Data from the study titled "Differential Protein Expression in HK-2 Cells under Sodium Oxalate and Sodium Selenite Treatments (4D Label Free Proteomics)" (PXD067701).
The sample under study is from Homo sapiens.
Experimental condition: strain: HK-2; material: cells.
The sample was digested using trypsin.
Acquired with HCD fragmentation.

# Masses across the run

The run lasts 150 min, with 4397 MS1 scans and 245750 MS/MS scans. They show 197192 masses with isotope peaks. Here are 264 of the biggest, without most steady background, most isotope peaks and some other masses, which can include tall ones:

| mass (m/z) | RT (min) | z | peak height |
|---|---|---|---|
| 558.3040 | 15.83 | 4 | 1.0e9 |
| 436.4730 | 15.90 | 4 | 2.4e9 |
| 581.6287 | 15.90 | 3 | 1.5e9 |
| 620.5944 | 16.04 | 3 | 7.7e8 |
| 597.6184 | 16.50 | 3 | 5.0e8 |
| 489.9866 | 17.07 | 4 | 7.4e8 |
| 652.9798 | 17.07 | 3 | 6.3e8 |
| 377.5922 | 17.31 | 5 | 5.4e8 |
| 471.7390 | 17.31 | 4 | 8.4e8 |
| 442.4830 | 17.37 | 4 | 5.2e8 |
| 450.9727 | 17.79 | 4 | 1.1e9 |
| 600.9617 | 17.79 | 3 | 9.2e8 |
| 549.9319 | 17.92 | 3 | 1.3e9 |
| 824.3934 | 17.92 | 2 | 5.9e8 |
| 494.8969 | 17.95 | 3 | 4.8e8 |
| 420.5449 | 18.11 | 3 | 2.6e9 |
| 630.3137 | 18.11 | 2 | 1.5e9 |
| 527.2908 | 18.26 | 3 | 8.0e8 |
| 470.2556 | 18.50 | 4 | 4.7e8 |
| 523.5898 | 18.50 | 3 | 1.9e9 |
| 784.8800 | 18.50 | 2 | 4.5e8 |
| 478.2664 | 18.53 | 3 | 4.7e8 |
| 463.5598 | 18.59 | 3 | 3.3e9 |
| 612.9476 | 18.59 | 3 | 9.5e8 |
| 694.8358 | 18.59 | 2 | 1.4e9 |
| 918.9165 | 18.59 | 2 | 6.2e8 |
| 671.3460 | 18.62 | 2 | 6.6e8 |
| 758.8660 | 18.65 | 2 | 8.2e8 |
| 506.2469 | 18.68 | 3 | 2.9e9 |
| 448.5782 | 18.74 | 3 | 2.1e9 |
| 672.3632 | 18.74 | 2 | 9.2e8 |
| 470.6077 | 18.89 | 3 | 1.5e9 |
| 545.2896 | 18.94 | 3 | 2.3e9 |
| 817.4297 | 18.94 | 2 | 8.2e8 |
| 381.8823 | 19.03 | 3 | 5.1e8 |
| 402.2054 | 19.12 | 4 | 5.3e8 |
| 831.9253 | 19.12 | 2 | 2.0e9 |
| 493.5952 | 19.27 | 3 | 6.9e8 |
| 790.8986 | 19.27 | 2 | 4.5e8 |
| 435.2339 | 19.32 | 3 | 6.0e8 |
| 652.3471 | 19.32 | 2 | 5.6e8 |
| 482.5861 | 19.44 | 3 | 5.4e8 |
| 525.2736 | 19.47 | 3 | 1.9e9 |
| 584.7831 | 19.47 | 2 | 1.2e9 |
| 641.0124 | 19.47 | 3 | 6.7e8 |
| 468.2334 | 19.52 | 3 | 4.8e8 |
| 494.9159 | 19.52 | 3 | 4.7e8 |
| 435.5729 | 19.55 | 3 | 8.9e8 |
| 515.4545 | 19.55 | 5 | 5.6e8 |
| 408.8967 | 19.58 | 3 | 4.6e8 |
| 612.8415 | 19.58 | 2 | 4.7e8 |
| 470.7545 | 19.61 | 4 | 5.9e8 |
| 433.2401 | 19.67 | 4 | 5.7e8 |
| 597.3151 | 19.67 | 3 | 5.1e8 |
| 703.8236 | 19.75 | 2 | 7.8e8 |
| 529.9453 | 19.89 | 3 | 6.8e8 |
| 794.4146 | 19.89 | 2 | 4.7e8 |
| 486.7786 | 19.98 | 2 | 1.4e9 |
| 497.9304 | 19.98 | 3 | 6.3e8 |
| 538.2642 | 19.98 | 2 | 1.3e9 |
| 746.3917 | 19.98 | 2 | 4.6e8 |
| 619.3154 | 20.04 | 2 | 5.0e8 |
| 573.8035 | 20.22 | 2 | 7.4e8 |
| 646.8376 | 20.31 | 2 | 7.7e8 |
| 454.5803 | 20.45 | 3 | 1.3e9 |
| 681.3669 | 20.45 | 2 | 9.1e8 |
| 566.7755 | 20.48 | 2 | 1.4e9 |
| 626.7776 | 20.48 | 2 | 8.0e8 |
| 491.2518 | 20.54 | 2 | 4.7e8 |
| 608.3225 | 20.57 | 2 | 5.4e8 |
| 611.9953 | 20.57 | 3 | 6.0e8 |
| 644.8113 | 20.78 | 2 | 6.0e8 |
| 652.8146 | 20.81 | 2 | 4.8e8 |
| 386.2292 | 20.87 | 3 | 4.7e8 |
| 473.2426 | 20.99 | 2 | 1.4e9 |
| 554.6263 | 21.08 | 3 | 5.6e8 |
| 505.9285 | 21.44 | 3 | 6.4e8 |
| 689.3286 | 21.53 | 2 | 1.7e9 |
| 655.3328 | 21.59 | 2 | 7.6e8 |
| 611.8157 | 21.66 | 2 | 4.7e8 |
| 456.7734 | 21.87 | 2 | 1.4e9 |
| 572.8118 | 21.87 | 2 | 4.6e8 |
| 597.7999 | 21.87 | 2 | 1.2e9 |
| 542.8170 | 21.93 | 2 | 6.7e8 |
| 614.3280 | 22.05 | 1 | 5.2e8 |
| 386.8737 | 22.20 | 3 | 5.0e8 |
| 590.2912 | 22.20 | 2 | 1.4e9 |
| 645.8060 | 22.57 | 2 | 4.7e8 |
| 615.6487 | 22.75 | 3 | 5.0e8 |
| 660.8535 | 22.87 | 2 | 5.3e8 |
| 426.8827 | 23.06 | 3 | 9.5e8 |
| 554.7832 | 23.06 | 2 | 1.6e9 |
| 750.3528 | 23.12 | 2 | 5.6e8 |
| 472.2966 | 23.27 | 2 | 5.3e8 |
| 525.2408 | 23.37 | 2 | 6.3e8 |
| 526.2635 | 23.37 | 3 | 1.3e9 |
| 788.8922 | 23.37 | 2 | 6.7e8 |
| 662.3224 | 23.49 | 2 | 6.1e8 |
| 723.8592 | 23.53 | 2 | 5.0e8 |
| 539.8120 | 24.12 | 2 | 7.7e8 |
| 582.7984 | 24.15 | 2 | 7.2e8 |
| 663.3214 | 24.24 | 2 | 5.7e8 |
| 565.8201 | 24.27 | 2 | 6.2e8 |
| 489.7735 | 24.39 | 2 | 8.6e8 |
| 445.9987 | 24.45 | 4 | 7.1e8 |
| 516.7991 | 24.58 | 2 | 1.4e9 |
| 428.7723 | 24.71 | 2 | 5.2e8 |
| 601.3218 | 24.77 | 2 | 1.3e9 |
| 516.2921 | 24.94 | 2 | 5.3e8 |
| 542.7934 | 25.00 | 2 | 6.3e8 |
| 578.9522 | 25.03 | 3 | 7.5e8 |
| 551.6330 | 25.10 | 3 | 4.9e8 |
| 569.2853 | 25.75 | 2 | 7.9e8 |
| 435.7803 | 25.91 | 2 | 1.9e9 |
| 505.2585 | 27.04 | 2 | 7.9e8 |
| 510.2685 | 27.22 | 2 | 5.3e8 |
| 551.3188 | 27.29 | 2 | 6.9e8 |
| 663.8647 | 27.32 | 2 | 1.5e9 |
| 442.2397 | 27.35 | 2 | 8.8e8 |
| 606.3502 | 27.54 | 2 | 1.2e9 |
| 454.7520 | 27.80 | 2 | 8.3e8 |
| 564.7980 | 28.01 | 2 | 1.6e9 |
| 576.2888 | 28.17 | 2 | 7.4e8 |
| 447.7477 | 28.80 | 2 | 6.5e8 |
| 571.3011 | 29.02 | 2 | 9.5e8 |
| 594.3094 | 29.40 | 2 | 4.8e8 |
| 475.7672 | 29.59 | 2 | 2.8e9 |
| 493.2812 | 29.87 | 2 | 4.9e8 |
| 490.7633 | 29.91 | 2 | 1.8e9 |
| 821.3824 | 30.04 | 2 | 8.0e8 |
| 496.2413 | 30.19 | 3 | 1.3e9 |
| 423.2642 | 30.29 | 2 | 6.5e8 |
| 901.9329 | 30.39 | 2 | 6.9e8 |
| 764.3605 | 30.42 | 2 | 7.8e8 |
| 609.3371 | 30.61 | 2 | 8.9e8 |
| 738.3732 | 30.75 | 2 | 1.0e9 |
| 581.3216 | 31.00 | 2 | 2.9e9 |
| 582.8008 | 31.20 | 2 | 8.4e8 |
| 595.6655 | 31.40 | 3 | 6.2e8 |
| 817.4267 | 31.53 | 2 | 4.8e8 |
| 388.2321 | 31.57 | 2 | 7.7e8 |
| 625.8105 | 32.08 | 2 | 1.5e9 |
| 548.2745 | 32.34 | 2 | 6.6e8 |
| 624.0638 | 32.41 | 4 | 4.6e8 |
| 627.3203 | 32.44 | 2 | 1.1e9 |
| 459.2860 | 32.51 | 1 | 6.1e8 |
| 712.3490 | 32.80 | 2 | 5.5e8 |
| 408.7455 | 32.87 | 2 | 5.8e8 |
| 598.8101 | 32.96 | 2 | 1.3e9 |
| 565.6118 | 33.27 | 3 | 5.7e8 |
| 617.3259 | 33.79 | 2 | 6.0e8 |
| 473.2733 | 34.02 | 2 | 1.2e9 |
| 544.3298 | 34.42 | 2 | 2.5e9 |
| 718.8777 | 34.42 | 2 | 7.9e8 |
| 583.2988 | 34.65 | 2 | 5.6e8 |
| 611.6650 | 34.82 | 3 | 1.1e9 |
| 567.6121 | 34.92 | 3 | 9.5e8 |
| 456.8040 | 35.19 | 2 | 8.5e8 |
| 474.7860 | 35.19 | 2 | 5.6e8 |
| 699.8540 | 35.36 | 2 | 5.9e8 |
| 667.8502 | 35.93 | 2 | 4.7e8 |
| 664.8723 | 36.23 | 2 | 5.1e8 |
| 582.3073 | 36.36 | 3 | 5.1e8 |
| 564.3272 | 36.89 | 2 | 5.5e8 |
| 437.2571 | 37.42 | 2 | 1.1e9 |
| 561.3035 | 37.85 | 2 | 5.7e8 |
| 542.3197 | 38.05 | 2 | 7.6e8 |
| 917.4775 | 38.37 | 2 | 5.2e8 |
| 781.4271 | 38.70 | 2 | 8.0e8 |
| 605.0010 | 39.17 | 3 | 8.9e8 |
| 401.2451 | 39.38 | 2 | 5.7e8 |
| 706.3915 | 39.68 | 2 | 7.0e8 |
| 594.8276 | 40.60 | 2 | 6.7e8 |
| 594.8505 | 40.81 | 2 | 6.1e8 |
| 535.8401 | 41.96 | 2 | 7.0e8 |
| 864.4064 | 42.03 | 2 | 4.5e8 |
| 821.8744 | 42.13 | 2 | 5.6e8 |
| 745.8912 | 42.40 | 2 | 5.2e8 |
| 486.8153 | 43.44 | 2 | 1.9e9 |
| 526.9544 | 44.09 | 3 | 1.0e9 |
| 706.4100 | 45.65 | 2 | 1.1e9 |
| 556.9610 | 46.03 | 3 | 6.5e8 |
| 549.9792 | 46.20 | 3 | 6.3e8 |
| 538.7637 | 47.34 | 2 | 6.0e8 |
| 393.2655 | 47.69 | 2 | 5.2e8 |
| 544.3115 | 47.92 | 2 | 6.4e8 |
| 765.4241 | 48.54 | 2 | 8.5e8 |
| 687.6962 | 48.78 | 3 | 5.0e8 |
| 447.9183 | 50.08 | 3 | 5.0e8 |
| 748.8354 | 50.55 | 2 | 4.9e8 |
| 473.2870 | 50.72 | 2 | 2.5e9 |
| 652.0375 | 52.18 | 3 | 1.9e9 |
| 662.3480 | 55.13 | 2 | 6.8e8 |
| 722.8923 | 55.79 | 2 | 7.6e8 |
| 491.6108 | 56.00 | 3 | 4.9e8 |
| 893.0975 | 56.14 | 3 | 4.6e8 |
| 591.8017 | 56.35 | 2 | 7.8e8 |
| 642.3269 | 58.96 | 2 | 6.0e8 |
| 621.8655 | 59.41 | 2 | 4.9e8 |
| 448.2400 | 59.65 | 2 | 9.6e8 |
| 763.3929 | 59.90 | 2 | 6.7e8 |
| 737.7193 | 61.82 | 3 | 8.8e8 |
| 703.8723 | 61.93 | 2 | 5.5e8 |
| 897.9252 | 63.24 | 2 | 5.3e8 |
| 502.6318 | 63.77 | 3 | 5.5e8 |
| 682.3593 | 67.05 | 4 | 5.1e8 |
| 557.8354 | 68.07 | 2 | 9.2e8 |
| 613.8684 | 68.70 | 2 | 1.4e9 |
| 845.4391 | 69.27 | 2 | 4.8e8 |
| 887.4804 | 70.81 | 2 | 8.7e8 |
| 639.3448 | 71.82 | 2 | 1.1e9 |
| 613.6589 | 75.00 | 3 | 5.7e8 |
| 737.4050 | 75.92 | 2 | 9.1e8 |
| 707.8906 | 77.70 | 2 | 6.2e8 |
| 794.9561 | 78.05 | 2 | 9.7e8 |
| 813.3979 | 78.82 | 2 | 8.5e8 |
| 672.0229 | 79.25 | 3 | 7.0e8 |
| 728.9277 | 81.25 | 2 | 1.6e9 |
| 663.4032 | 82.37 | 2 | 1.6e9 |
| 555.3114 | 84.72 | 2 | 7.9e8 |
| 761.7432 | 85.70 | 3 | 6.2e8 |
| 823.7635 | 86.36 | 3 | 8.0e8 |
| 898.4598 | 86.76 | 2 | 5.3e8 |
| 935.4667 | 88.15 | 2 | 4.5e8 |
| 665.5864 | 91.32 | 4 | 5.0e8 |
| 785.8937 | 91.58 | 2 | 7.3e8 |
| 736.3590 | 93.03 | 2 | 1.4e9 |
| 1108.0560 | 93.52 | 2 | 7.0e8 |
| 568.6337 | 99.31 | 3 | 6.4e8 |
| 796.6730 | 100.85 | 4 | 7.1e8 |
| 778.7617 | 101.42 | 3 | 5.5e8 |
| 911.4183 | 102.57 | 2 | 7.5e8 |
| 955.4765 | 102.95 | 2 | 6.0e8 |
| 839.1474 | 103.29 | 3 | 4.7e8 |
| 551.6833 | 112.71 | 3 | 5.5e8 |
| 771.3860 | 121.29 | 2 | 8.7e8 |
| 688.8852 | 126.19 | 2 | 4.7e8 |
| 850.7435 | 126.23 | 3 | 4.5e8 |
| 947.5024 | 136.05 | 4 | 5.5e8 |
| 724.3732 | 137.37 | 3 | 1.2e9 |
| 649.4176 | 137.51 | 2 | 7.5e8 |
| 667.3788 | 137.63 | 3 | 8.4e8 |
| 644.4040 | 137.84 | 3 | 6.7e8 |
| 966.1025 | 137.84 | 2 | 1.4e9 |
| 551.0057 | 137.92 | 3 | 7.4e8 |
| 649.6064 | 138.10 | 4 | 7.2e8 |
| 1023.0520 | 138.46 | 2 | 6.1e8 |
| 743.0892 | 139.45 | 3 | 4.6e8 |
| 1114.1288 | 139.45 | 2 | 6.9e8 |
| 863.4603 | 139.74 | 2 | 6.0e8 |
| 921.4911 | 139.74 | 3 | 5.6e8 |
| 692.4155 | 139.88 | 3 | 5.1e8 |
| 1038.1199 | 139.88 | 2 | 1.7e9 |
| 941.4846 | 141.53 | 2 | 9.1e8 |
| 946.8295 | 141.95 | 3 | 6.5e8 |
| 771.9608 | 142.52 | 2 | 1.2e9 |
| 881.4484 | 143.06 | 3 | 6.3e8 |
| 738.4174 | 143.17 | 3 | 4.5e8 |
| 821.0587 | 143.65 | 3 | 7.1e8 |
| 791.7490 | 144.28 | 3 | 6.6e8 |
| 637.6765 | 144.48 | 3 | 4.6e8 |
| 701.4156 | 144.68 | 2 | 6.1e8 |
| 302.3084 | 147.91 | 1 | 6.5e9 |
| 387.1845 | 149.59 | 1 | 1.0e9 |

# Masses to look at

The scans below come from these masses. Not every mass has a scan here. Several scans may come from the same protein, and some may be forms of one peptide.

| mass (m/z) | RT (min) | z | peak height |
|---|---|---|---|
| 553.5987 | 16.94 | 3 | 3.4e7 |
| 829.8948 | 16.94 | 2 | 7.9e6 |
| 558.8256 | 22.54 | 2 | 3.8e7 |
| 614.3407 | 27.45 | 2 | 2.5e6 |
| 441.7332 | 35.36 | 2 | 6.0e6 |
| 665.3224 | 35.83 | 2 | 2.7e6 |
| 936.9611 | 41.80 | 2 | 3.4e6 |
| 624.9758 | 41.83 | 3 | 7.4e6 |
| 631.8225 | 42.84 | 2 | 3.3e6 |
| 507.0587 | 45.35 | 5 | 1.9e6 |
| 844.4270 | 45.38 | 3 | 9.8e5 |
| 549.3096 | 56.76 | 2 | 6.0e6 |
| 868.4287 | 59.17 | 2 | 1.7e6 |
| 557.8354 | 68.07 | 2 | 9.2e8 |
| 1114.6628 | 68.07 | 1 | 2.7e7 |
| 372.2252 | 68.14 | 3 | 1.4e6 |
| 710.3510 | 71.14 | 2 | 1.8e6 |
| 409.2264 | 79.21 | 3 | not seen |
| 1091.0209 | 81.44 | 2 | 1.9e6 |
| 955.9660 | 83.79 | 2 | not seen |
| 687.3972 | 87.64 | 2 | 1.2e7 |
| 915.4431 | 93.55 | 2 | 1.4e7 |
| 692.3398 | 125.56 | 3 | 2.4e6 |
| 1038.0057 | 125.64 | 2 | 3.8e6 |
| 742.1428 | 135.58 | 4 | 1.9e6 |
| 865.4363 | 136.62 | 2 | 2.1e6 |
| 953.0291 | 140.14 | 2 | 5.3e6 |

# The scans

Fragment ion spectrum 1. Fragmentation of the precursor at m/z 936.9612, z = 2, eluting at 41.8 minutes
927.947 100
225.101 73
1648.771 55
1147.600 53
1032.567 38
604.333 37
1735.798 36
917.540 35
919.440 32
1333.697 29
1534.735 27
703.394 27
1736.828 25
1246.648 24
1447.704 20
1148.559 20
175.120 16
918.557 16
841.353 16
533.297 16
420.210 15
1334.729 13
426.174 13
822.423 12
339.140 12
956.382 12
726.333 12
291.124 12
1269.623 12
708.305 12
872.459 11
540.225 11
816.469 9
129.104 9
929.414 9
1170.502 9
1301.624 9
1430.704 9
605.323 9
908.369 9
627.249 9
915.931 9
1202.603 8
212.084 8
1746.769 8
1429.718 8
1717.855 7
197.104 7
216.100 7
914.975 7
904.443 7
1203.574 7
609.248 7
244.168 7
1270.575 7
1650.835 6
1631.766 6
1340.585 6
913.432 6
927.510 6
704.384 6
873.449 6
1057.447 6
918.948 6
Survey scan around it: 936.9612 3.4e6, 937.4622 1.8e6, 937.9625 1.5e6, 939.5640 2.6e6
Sequence: HSNSNSVDDTIVALNMR (very strong)
Protein: Nuclear pore complex protein Nup98-Nup96 (NUP98, P52948)
What each peak is:
175.120,y1
197.104,a2
225.101,b2
339.140,b3
420.210,y3
426.174,b4
540.225,b5
604.333,y5
609.248,b6-H2O
627.249,b6
703.394,y6
708.305,b7-H2O
816.469,y7
841.353,b8
917.540,y8
927.947,precursor-H2O^2
956.382,b9
1032.567,y9
1147.600,y10
1170.502,b11
1246.648,y11
1333.697,y12
1340.585,b13
1429.718,y13-H2O
1430.704,y13-NH3
1447.704,y13
1534.735,y14
1631.766,y15-NH3
1648.771,y15
1735.798,y16

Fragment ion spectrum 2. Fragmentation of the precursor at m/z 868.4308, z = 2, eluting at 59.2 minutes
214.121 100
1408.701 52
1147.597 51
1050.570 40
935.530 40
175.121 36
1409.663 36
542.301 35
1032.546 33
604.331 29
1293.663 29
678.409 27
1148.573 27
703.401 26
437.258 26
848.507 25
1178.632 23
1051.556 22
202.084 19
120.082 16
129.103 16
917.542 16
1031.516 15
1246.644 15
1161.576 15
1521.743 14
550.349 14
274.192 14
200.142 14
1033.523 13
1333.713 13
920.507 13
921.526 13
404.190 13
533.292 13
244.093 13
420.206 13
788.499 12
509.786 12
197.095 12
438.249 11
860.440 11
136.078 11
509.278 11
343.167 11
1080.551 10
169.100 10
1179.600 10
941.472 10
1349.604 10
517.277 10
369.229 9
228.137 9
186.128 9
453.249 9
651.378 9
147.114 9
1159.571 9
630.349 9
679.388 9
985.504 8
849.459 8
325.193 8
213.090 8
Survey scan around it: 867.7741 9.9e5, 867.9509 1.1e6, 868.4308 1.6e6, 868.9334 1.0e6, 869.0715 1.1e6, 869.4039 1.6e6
Relative to scan 1, this peptide measures about 137.06 Da lighter. Recurring here: scan 1's y1, y3, y5, y6, y8, y9, y10 and y11. Shifted by that mass: that scan's b3 to 202.084 (b2 here).
Sequence: SNSNSVDDTIVALNMR (very strong)
Protein: Nuclear pore complex protein Nup98-Nup96 (NUP98, P52948)
What each peak is:
175.121,y1
202.084,b2
420.206,y3
533.292,y4
604.331,y5
703.401,y6
917.542,y8
1032.546,y9
1147.597,y10
1246.644,y11

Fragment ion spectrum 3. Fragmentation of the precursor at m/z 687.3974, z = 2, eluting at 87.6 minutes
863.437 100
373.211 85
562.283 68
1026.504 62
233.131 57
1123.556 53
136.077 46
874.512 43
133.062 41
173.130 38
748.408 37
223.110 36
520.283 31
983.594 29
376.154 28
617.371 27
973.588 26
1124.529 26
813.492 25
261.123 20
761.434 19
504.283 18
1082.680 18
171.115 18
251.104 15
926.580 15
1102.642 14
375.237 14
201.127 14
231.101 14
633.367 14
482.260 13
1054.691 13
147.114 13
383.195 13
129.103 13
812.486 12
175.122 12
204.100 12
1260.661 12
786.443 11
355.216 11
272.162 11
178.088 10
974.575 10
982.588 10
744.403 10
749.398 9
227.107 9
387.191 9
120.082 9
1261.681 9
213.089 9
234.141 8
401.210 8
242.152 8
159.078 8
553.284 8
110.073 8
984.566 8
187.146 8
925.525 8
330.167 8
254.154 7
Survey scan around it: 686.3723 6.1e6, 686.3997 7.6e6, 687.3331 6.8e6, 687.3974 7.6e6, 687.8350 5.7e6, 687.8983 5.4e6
Sequence: LGTEVIQLFPEK (very strong)
Protein: Apoptosis-inducing factor 1, mitochondrial (AIFM1, O95831)
What each peak is:
120.082,imm F
129.103,y1-H2O
147.114,y1
171.115,b2
254.154,b3-H2O
272.162,b3
330.167,int. TEV
373.211,y3
383.195,b4-H2O
387.191,int. GTEV
401.210,b4
482.260,b5-H2O
520.283,y4
633.367,y5
744.403,y6-NH3
761.434,y6
874.512,y7
973.588,y8
984.566,b9-NH3
1102.642,y9

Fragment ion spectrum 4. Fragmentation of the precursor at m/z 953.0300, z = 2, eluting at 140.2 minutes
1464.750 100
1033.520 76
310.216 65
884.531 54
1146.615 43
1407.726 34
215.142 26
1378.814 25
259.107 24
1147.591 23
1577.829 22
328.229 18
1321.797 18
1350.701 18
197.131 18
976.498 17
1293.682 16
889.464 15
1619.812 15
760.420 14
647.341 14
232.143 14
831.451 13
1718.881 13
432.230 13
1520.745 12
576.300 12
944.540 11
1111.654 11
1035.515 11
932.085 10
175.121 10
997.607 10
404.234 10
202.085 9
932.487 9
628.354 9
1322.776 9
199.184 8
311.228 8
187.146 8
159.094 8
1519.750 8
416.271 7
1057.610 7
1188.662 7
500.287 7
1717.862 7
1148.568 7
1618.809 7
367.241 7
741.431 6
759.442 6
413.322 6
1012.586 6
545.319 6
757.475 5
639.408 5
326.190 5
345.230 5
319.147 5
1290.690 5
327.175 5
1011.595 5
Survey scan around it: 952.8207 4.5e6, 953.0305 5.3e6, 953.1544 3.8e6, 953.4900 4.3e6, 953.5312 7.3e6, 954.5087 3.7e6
Sequence: ITIIGGGFLGSELAC(+57.02)ALGR (very strong)
Protein: Apoptosis-inducing factor 1, mitochondrial (AIFM1, O95831)
What each peak is:
175.121,y1
187.146,a2
197.131,b2-H2O
215.142,b2
232.143,y2
310.216,b3-H2O
319.147,int. GGGF
328.229,b3
345.230,y3
416.271,y4
576.300,y5
647.341,y6
741.431,b8-H2O
759.442,b8
760.420,y7
889.464,y8
976.498,y9
1033.520,y10
1146.615,y11
1293.682,y12
1350.701,y13
1407.726,y14
1464.750,y15
1577.829,y16

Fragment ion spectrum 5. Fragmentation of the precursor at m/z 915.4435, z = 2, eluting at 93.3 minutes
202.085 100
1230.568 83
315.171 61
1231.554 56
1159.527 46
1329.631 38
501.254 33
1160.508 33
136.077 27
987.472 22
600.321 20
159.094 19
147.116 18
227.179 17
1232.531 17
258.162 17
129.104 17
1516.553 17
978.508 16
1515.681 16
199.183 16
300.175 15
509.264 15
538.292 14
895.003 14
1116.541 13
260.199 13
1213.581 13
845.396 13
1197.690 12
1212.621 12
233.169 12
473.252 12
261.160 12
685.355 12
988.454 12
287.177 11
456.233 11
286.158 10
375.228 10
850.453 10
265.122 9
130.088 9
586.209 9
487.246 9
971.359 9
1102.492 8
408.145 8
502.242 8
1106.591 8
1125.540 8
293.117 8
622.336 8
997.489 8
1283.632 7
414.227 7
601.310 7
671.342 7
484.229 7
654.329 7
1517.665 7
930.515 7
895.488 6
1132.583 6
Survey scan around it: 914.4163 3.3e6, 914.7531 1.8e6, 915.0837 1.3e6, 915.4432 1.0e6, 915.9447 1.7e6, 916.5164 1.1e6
Sequence: SNIWVAGDAAC(+57.02)FYDIK (very strong)
Protein: Apoptosis-inducing factor 1, mitochondrial (AIFM1, O95831)
What each peak is:
129.104,y1-H2O
130.088,y1-NH3
136.077,imm Y
147.116,y1
159.094,imm W
202.085,b2
258.162,int. WV-CO
260.199,y2
286.158,int. WV
287.177,a3
300.175,int. IW
315.171,b3
375.228,y3
484.229,b4-NH3
501.254,b4
538.292,y4
600.321,b5
654.329,b6-NH3
685.355,y5
845.396,y6
987.472,y8
1102.492,y9
1159.527,y10
1230.568,y11
1329.631,y12
1515.681,y13

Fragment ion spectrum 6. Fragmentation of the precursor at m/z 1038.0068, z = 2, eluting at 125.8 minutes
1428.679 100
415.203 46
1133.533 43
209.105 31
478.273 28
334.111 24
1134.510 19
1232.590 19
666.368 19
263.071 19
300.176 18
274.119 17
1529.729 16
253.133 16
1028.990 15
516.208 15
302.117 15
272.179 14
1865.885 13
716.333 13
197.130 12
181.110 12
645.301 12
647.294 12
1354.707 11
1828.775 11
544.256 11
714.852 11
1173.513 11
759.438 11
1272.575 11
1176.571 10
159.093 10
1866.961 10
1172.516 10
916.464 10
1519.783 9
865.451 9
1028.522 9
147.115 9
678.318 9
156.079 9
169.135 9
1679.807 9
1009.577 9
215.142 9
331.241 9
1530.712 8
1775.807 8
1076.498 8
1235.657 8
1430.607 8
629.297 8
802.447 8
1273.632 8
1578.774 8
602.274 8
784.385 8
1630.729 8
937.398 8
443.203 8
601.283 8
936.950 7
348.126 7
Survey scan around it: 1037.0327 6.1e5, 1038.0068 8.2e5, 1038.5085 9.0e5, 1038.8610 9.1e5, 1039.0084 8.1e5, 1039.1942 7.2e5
Sequence: IWDMTPVVGC(+57.02)SLATGFSPH (very strong)
Protein: WD repeat and FYVE domain-containing protein 1 (WDFY1, Q8IWB7)
What each peak is:
156.079,y1
159.093,imm W
253.133,y2
272.179,a2
300.176,b2
348.126,int. DMT
415.203,b3
544.256,y5
645.301,y6
647.294,b5
714.852,y14^2
716.333,y7
916.464,y9
1028.990,precursor-H2O^2
1076.498,y10
1133.533,y11
1232.590,y12
1775.807,y17

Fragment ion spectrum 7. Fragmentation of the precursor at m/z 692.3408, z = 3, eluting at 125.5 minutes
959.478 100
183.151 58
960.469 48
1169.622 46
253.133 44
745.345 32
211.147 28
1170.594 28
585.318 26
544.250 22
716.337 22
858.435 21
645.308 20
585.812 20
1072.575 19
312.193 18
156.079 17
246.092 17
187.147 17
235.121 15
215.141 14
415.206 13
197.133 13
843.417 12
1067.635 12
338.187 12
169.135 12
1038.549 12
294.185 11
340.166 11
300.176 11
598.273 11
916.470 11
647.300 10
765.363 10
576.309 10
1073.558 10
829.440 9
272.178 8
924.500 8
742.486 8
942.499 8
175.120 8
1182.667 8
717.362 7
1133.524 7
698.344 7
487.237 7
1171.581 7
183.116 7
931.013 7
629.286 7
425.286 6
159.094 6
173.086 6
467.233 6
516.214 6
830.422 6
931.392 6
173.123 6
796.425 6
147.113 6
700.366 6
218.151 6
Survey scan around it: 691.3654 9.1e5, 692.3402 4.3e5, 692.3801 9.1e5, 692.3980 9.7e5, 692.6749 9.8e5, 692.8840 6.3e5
Same neutral mass as scan 6, in a different charge state and at about the same time. Recurring here: that scan's b5, y1, y2, y5, y6, y7, y9 and y11.
Sequence: IWDMTPVVGC(+57.02)SLATGFSPH (very strong)
Protein: WD repeat and FYVE domain-containing protein 1 (WDFY1, Q8IWB7)
What each peak is:
156.079,y1
159.094,imm W
235.121,y2-H2O
253.133,y2
272.178,a2
300.176,b2
340.166,y3
415.206,y8^2
487.237,y4
544.250,y5
629.286,b5-H2O
645.308,y6
647.300,b5
698.344,y7-H2O
716.337,y7
765.363,y15^2
829.440,y8
843.417,b7
916.470,y9
942.499,b8
1133.524,y11
Probable co-eluting peptide: LTPITIFMEYR, charge 2, m/z 692.38; its peaks: y1 175.120, b2 215.141, b3 312.193, y2 338.187, y3 467.233, y4 598.273, y5 745.345, y7 959.478, y9 1169.622

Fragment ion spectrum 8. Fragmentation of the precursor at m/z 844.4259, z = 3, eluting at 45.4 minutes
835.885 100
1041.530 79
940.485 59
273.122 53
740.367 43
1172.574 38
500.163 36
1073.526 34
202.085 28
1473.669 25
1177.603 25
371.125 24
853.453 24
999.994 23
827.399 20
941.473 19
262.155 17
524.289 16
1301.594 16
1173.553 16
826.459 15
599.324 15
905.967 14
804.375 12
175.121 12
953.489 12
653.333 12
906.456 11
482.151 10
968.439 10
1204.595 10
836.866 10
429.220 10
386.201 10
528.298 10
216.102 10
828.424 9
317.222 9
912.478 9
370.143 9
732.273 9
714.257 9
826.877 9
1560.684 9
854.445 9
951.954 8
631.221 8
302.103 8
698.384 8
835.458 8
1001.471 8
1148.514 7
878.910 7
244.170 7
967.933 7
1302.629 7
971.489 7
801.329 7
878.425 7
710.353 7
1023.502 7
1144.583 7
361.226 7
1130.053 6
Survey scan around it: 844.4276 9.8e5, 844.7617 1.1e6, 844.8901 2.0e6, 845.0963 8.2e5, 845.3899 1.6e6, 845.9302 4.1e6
Sequence: SNAIFGMGVLAEHGGHPAQEHFPK (strong)
Protein: Importin-4 (IPO4, Q8TEX9)
What each peak is:
202.085,b2
244.170,y2
273.122,b3
386.201,b4
528.298,y4
905.967,y17^2
953.489,y8
971.489,y18^2
999.994,y19^2
1073.526,y20^2
1130.053,y21^2
1172.574,b12-H2O
1173.553,b12-NH3
1204.595,y11

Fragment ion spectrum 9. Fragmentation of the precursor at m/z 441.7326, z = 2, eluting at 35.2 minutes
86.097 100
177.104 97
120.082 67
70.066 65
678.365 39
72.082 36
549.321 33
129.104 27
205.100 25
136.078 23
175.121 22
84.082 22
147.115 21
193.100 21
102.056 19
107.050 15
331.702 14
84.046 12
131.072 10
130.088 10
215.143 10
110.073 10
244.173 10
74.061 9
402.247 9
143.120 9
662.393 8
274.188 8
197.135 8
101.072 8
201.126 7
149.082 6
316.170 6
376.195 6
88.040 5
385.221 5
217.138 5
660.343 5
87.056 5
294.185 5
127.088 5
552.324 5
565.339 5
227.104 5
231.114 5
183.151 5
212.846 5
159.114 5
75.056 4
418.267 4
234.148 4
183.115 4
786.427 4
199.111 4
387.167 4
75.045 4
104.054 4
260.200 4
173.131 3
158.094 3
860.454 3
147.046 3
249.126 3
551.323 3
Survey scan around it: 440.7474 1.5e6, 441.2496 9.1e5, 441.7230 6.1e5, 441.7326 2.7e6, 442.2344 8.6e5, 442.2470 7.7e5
Sequence: GFEFQVR (very strong)
Protein: WD repeat and FYVE domain-containing protein 1 (WDFY1, Q8IWB7)
What each peak is:
72.082,imm V
84.046,imm E-H2O
101.072,imm Q
102.056,imm E
120.082,imm F
158.094,y1-NH3
175.121,y1
177.104,a2
205.100,b2
274.188,y2
385.221,y3-NH3
402.247,y3
549.321,y4
678.365,y5

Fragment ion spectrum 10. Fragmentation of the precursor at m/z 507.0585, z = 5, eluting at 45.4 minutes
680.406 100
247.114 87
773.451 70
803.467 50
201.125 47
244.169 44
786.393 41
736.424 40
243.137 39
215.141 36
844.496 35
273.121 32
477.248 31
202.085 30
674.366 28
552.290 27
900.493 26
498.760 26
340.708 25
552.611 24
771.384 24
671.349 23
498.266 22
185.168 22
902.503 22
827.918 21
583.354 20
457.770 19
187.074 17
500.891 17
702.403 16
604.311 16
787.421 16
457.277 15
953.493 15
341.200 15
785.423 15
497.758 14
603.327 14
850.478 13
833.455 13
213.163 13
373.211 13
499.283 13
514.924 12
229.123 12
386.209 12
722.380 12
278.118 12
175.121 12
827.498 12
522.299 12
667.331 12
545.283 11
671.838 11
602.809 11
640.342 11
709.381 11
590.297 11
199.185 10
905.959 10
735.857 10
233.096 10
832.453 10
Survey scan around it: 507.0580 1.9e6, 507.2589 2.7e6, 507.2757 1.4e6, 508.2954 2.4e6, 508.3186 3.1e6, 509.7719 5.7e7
The same neutral mass as scan 8, in a different charge state and at about the same time. Shared peaks include that scan's b2, b3, b4, y2, y8 and y17^2.
Sequence: SNAIFGMGVLAEHGGHPAQEHFPK (strong)
Protein: Importin-4 (IPO4, Q8TEX9)
What each peak is:
202.085,b2
244.169,y2
273.121,b3
386.209,b4
477.248,y8^2
552.290,y15^3
590.297,b6
602.809,y11^2
604.311,y17^3
735.857,y13^2
771.384,y14^2
827.918,y15^2
905.959,y17^2
953.493,y8

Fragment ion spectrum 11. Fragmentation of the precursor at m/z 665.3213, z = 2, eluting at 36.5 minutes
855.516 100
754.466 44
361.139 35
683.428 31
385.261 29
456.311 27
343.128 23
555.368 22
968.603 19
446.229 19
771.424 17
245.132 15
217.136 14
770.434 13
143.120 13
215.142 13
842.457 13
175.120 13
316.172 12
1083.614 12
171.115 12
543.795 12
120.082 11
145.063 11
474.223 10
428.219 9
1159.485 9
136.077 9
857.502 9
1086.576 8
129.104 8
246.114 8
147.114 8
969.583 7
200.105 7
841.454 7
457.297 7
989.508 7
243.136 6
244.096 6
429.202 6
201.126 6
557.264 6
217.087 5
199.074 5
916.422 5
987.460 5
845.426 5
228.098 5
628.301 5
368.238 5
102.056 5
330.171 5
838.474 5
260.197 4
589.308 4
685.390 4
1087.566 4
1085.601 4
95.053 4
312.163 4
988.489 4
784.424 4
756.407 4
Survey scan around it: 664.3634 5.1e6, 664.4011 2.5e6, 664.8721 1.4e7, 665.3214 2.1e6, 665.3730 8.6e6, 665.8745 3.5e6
Relative to scan 5, this peptide measures about 500.24 Da lighter. Shared peaks include that scan's y1, y2 and y8.
Sequence: VAGDAAC(+57.02)FYDIK (moderate)
Protein: Apoptosis-inducing factor 1, mitochondrial (AIFM1, O95831), if the peptide is right
What each peak is:
120.082,imm F
129.104,y1-H2O
136.077,imm Y
143.120,a2
147.114,y1
171.115,b2
260.197,y2
916.422,y7
987.460,y8

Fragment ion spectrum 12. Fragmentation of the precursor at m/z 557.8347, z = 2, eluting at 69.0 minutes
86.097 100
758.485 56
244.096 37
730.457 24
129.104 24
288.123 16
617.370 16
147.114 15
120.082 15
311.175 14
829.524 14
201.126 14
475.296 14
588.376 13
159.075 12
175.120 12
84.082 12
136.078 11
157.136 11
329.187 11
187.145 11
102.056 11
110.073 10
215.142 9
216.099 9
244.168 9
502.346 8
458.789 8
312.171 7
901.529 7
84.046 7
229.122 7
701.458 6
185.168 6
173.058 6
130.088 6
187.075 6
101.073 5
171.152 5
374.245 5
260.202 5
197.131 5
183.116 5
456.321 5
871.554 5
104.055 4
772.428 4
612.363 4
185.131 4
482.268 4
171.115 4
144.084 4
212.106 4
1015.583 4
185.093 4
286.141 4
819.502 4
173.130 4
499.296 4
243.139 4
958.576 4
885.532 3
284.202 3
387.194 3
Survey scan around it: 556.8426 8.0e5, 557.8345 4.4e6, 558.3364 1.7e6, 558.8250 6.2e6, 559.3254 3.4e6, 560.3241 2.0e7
Sequence: VDAQLLTVQK (very strong)
Protein: E3 ubiquitin-protein ligase BRE1B (RNF40, O75150)
What each peak is:
84.046,imm Q-NH3
84.082,imm K-NH3
86.097,imm L/I
101.073,imm Q
129.104,y1-H2O
130.088,y1-NH3
147.114,y1
286.141,b3
311.175,int. TVQ-H2O
329.187,int. TVQ
374.245,y3
475.296,y4
499.296,y9-H2O^2
588.376,y5
701.458,y6
829.524,y7
1015.583,y9

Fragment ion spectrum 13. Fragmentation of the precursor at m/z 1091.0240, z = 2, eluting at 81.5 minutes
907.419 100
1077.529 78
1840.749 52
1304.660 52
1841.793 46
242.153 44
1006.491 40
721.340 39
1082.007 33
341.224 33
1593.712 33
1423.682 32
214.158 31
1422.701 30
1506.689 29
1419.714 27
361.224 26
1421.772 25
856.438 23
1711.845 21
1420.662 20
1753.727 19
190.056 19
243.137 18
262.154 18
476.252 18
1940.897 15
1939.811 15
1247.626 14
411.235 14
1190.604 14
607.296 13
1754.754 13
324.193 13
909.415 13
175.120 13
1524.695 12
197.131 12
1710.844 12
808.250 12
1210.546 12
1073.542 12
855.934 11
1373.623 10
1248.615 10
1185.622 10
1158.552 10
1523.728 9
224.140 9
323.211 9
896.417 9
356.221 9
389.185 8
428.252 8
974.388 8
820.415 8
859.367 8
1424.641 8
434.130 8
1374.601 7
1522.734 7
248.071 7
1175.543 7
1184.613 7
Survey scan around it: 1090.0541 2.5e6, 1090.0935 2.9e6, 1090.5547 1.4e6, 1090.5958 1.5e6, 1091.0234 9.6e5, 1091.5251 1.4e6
Sequence: QLVSC(+57.02)SSDGGIAVWNMDVSR (very strong)
Protein: WD repeat and FYVE domain-containing protein 1 (WDFY1, Q8IWB7)
What each peak is:
175.120,y1
214.158,a2
224.140,b2-H2O
242.153,b2
248.071,int. SC(+57.02)
262.154,y2
323.211,b3-H2O
324.193,b3-NH3
341.224,b3
361.224,y3
411.235,b4-NH3
428.252,b4
476.252,y4
607.296,y5
721.340,y6
859.367,b8-H2O
907.419,y7
974.388,b10-NH3
1006.491,y8
1077.529,y9
1082.007,precursor-H2O^2
1175.543,b12
1190.604,y10
1247.626,y11
1304.660,y12

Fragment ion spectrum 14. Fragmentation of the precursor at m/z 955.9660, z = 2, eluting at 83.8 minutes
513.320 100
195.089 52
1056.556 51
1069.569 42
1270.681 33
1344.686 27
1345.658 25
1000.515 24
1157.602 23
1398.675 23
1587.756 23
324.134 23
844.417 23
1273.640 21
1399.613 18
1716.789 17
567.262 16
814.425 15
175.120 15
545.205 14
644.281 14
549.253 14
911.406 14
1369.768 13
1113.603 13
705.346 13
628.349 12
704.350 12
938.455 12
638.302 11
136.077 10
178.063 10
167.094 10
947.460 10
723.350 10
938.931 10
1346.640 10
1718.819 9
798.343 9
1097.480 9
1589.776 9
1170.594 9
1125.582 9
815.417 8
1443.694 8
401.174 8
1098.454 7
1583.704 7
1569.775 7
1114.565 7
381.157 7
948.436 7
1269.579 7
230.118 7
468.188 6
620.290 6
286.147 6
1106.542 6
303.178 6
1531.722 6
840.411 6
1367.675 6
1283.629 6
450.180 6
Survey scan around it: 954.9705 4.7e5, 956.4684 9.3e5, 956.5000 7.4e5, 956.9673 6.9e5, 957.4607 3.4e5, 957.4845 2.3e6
Sequence: GHEGSVAC(+57.02)LWWDPIQR (very strong)
Protein: WD repeat and FYVE domain-containing protein 1 (WDFY1, Q8IWB7)
What each peak is:
167.094,a2
175.120,y1
195.089,b2
286.147,y2-NH3
303.178,y2
324.134,b3
381.157,b4
450.180,b5-H2O
468.188,b5
513.320,y4
549.253,b10^2
567.262,b6
620.290,b7-H2O
628.349,y5
638.302,b7
798.343,b8
814.425,y6
911.406,b9
947.460,precursor-NH3^2
1000.515,y7
1097.480,b10
1113.603,y8
1273.640,y9
1344.686,y10
1443.694,y11
1569.775,y13-H2O
1587.756,y13
1716.789,y14
1718.819,b15-H2O

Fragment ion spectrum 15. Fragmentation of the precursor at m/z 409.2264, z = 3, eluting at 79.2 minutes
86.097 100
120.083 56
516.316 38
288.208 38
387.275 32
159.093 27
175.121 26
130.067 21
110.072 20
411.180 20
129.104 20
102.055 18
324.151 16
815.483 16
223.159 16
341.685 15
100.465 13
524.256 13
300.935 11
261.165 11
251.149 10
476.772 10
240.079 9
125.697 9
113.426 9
Sequence: SWHLWEVLR (very strong)
Protein: Nuclear pore complex protein Nup98-Nup96 (NUP98, P52948)
What each peak is:
86.097,imm L/I
102.055,imm E
110.072,imm H
159.093,imm W
175.121,y1
288.208,y2
387.275,y3
411.180,b3
476.772,y7^2
516.316,y4
524.256,b4
815.483,y6

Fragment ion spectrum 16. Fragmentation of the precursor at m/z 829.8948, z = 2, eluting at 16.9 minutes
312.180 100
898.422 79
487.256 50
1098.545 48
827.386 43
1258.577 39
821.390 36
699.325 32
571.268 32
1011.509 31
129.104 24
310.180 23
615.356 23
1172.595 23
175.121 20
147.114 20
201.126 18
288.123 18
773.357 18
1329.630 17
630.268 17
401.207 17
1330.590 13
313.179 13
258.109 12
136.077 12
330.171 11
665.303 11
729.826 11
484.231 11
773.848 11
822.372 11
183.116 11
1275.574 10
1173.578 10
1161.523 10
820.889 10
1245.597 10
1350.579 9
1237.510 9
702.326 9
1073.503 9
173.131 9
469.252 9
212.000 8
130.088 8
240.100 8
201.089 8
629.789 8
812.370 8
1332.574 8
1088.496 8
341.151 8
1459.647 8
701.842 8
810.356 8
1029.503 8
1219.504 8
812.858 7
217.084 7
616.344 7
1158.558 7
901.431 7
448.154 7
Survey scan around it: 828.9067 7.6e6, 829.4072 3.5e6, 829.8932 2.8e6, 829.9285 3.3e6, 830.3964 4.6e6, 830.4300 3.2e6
Sequence: ISEAC(+57.02)SLAQQSGDHR (very strong)
Protein: Nuclear pore complex protein Nup98-Nup96 (NUP98, P52948)
What each peak is:
173.131,a2
175.121,y1
183.116,b2-H2O
201.089,int. EA
201.126,b2
217.084,int. SE
288.123,int. SEA
312.180,y2
330.171,b3
401.207,b4
448.154,int. SEAC(+57.02)
484.231,y4
571.268,y5
629.789,y11^2
630.268,b6-H2O
665.303,y12^2
699.325,y6
729.826,y13^2
773.357,y14^2
810.356,y7-NH3
820.889,precursor-H2O^2
827.386,y7
898.422,y8
1011.509,y9
1098.545,y10
1258.577,y11
1329.630,y12
1330.590,b13-NH3

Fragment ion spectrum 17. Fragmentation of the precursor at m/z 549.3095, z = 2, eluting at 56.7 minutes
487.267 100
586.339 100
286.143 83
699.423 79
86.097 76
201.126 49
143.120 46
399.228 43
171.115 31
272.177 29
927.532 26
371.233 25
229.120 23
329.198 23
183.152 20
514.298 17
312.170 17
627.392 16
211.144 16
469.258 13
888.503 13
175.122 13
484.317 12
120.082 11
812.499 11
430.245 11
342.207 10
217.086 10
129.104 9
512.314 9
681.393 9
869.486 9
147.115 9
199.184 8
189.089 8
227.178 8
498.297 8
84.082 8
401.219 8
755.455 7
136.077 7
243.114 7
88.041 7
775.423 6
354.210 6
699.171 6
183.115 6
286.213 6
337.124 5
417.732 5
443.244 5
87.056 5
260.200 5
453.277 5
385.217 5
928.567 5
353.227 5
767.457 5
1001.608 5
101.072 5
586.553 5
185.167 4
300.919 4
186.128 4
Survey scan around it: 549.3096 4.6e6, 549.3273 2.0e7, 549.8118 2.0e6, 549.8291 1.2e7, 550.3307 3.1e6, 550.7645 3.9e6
Sequence: DLNQLLEPR (strong)
Protein: Nuclear pore complex protein Nup98-Nup96 (NUP98, P52948)
What each peak is:
86.097,imm L/I
87.056,imm N
88.041,a1
101.072,imm Q
175.122,y1
201.126,a2
229.120,b2
272.177,y2
401.219,y3
453.277,int. LLEP
514.298,y4
627.392,y5
755.455,y6
869.486,y7

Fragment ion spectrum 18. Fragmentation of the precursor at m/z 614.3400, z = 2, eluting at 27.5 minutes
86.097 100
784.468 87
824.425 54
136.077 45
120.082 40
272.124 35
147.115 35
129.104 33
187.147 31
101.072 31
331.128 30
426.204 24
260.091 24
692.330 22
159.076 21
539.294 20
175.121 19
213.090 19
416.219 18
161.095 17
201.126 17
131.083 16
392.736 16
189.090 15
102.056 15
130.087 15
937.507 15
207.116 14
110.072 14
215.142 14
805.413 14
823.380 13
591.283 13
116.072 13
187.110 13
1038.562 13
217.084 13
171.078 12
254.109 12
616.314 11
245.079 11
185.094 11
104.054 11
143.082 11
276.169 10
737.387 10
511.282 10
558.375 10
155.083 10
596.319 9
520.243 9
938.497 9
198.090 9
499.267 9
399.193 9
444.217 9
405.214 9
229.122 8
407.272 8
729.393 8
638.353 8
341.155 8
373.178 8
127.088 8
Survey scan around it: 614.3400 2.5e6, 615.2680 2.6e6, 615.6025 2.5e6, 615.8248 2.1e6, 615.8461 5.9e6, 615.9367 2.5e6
Sequence: ASGDLPEAQIVK (weak)
Protein: Nuclear pore complex protein Nup98-Nup96 (NUP98, P52948), if the peptide is right
What each peak is:
86.097,imm L/I
101.072,imm Q
102.056,imm E
129.104,y1-H2O
130.087,y1-NH3
131.083,a2
147.115,y1
159.076,b2
198.090,b3-H2O
260.091,int. SGD
331.128,b4
373.178,int. SGDL
392.736,y7^2
416.219,a5
426.204,b5-H2O
444.217,b5
558.375,y5
638.353,int. PEAQIV
784.468,y7

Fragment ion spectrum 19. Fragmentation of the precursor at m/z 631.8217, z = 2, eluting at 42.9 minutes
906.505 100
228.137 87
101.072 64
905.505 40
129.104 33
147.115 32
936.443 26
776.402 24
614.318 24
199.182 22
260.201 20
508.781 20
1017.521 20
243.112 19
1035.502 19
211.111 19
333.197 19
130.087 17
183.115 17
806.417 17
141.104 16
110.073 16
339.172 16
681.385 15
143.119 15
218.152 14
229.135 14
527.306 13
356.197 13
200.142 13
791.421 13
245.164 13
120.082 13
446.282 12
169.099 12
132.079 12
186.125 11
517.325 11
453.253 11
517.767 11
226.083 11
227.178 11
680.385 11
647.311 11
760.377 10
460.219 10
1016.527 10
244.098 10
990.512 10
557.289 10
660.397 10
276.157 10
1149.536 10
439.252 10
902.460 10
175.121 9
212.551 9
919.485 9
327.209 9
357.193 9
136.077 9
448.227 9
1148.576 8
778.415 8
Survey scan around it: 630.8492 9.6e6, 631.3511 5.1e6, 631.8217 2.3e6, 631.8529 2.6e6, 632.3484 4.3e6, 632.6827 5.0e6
Sequence: INVC(+57.02)SQLDWK (very strong)
Protein: Nuclear pore complex protein Nup98-Nup96 (NUP98, P52948)
What each peak is:
101.072,imm Q
129.104,y1-H2O
130.087,y1-NH3
147.115,y1
200.142,a2
211.111,b2-NH3
228.137,b2
327.209,b3
333.197,y2
448.227,y3
776.402,y6
936.443,y7
1035.502,y8
1149.536,y9

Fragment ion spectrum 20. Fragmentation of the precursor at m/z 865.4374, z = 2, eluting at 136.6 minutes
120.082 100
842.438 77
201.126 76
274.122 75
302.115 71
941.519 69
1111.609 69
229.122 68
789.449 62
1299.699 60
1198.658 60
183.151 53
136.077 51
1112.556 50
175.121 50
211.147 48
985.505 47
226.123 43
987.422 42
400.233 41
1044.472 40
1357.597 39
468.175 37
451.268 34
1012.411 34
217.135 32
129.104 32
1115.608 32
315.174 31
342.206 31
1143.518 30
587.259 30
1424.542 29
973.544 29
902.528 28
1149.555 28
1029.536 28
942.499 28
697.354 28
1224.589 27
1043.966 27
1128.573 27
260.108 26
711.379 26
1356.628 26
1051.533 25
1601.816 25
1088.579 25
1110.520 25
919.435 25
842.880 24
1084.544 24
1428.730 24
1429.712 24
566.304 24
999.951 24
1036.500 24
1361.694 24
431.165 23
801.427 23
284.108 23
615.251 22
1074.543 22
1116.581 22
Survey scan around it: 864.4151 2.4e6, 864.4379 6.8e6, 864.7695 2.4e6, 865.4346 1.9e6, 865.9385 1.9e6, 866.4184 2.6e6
Sequence: DWETSGLVYLDYIR (very strong)
Protein: Nuclear pore complex protein Nup98-Nup96 (NUP98, P52948)
What each peak is:
136.077,imm Y
175.121,y1
274.122,a2
284.108,b2-H2O
302.115,b2
451.268,y3
566.304,y4
842.438,y6
941.519,y7
1111.609,y9
1198.658,y10
1299.699,y11
1428.730,y12

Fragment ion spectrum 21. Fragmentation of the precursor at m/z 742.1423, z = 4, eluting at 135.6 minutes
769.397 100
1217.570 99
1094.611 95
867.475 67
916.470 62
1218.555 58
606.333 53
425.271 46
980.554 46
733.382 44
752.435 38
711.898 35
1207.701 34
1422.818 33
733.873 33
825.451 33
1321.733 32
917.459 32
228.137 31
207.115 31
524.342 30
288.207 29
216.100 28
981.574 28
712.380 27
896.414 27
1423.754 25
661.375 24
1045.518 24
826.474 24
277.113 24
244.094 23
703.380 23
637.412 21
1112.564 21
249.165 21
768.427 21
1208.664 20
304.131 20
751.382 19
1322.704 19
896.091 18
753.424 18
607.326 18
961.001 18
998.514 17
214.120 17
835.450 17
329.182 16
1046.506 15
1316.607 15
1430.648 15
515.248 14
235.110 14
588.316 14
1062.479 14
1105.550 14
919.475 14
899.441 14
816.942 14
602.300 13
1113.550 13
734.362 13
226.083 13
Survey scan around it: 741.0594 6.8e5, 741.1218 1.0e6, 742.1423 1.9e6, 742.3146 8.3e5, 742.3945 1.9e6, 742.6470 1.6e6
Sequence: KGYGSIYFEGDVNLTNLNLDDIVHIR (very strong)
Protein: Nuclear pore complex protein Nup98-Nup96 (NUP98, P52948)
What each peak is:
214.120,int. VN
216.100,int. TN
228.137,int. NL
288.207,y2
425.271,y3
524.342,y4
588.316,b6-H2O
606.333,b6
637.412,y5
661.375,y11^2
703.380,y12-NH3^2
711.898,y12^2
751.382,b7-H2O
752.435,y6
768.427,y13^2
769.397,b7
816.942,y14-NH3^2
825.451,y14^2
867.475,y7
899.441,b8-NH3
916.470,b8
961.001,y17^2
980.554,y8
1045.518,b9
1094.611,y9
1207.701,y10
1217.570,b11
1316.607,b12
1321.733,y11
1430.648,b13

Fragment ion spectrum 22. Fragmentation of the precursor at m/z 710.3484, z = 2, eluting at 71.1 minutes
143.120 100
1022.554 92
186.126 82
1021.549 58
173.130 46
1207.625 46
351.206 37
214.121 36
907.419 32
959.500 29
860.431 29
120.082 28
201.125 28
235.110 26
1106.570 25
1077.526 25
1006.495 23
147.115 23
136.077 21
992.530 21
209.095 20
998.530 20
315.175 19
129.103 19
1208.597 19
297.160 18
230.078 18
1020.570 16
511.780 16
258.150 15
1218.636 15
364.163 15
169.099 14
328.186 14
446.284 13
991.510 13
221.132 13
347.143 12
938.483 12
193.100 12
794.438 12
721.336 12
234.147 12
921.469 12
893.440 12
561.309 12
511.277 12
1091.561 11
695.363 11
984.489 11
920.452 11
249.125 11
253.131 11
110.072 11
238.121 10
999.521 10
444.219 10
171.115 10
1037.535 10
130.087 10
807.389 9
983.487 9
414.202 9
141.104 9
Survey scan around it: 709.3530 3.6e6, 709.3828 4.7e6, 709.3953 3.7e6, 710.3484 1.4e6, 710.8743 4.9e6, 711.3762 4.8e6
Relative to scan 13, this peptide measures about 761.35 Da lighter. The peaks in common include that scan's y6, y7, y8 and y9. Shifted by that mass: that scan's b12 to 414.202 (b5 here).
Sequence: DGGIAVWNMDVSR (moderate)
Protein: WD repeat and FYVE domain-containing protein 1 (WDFY1, Q8IWB7), if the peptide is right
What each peak is:
230.078,b3
414.202,b5
721.336,y6
907.419,y7
1006.495,y8
1077.526,y9

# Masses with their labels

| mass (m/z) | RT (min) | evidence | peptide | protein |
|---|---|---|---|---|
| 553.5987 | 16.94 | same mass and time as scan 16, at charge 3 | ISEAC(+57.02)SLAQQSGDHR | NUP98 |
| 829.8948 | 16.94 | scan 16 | ISEAC(+57.02)SLAQQSGDHR | NUP98 |
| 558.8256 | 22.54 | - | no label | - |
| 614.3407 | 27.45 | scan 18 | ASGDLPEAQIVK (uncertain) | NUP98, if the peptide is right |
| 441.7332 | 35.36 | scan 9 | GFEFQVR | WDFY1 |
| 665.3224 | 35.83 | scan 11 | VAGDAAC(+57.02)FYDIK (uncertain) | AIFM1, if the peptide is right |
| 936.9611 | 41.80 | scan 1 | HSNSNSVDDTIVALNMR | NUP98 |
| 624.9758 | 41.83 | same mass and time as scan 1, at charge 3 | HSNSNSVDDTIVALNMR | NUP98 |
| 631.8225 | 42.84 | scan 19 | INVC(+57.02)SQLDWK | NUP98 |
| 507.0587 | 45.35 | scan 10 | SNAIFGMGVLAEHGGHPAQEHFPK | IPO4 |
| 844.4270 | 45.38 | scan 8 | SNAIFGMGVLAEHGGHPAQEHFPK | IPO4 |
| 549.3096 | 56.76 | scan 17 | DLNQLLEPR | NUP98 |
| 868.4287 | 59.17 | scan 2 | SNSNSVDDTIVALNMR | NUP98 |
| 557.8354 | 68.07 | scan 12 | VDAQLLTVQK | RNF40 |
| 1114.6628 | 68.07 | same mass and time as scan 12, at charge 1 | VDAQLLTVQK | RNF40 |
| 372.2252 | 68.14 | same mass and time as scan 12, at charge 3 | VDAQLLTVQK | RNF40 |
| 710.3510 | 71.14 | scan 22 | DGGIAVWNMDVSR (uncertain) | WDFY1, if the peptide is right |
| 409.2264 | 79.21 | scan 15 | SWHLWEVLR | NUP98 |
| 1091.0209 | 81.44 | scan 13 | QLVSC(+57.02)SSDGGIAVWNMDVSR | WDFY1 |
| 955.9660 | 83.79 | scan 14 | GHEGSVAC(+57.02)LWWDPIQR | WDFY1 |
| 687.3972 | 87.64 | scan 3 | LGTEVIQLFPEK | AIFM1 |
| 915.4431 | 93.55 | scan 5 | SNIWVAGDAAC(+57.02)FYDIK | AIFM1 |
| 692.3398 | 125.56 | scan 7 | IWDMTPVVGC(+57.02)SLATGFSPH | WDFY1 |
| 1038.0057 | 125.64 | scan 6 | IWDMTPVVGC(+57.02)SLATGFSPH | WDFY1 |
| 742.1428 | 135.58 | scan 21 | KGYGSIYFEGDVNLTNLNLDDIVHIR | NUP98 |
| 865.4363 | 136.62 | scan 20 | DWETSGLVYLDYIR | NUP98 |
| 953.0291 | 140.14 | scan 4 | ITIIGGGFLGSELAC(+57.02)ALGR | AIFM1 |

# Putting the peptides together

- Scans 1, 2, 15, 16, 17, 19, 20 and 21: 8 peptides of Nuclear pore complex protein Nup98-Nup96 (NUP98, P52948). These scans cover residues 678-694, 770-795, 1343-1357, 1416-1425, 1505-1513, 1525-1533 and 1685-1698 of its 1817 residues. Scan 18 may belong here too.
- Scans 3, 4 and 5: 3 peptides of Apoptosis-inducing factor 1, mitochondrial (AIFM1, O95831). These scans cover residues 303-321, 326-337 and 431-446 of its 613 residues. Scan 11 may belong here too.
- Scans 6, 7, 9, 13 and 14: 4 peptides of WD repeat and FYVE domain-containing protein 1 (WDFY1, Q8IWB7). These scans cover residues 197-212, 256-275, 336-342 and 392-410 of its 410 residues. Scan 22 may belong here too.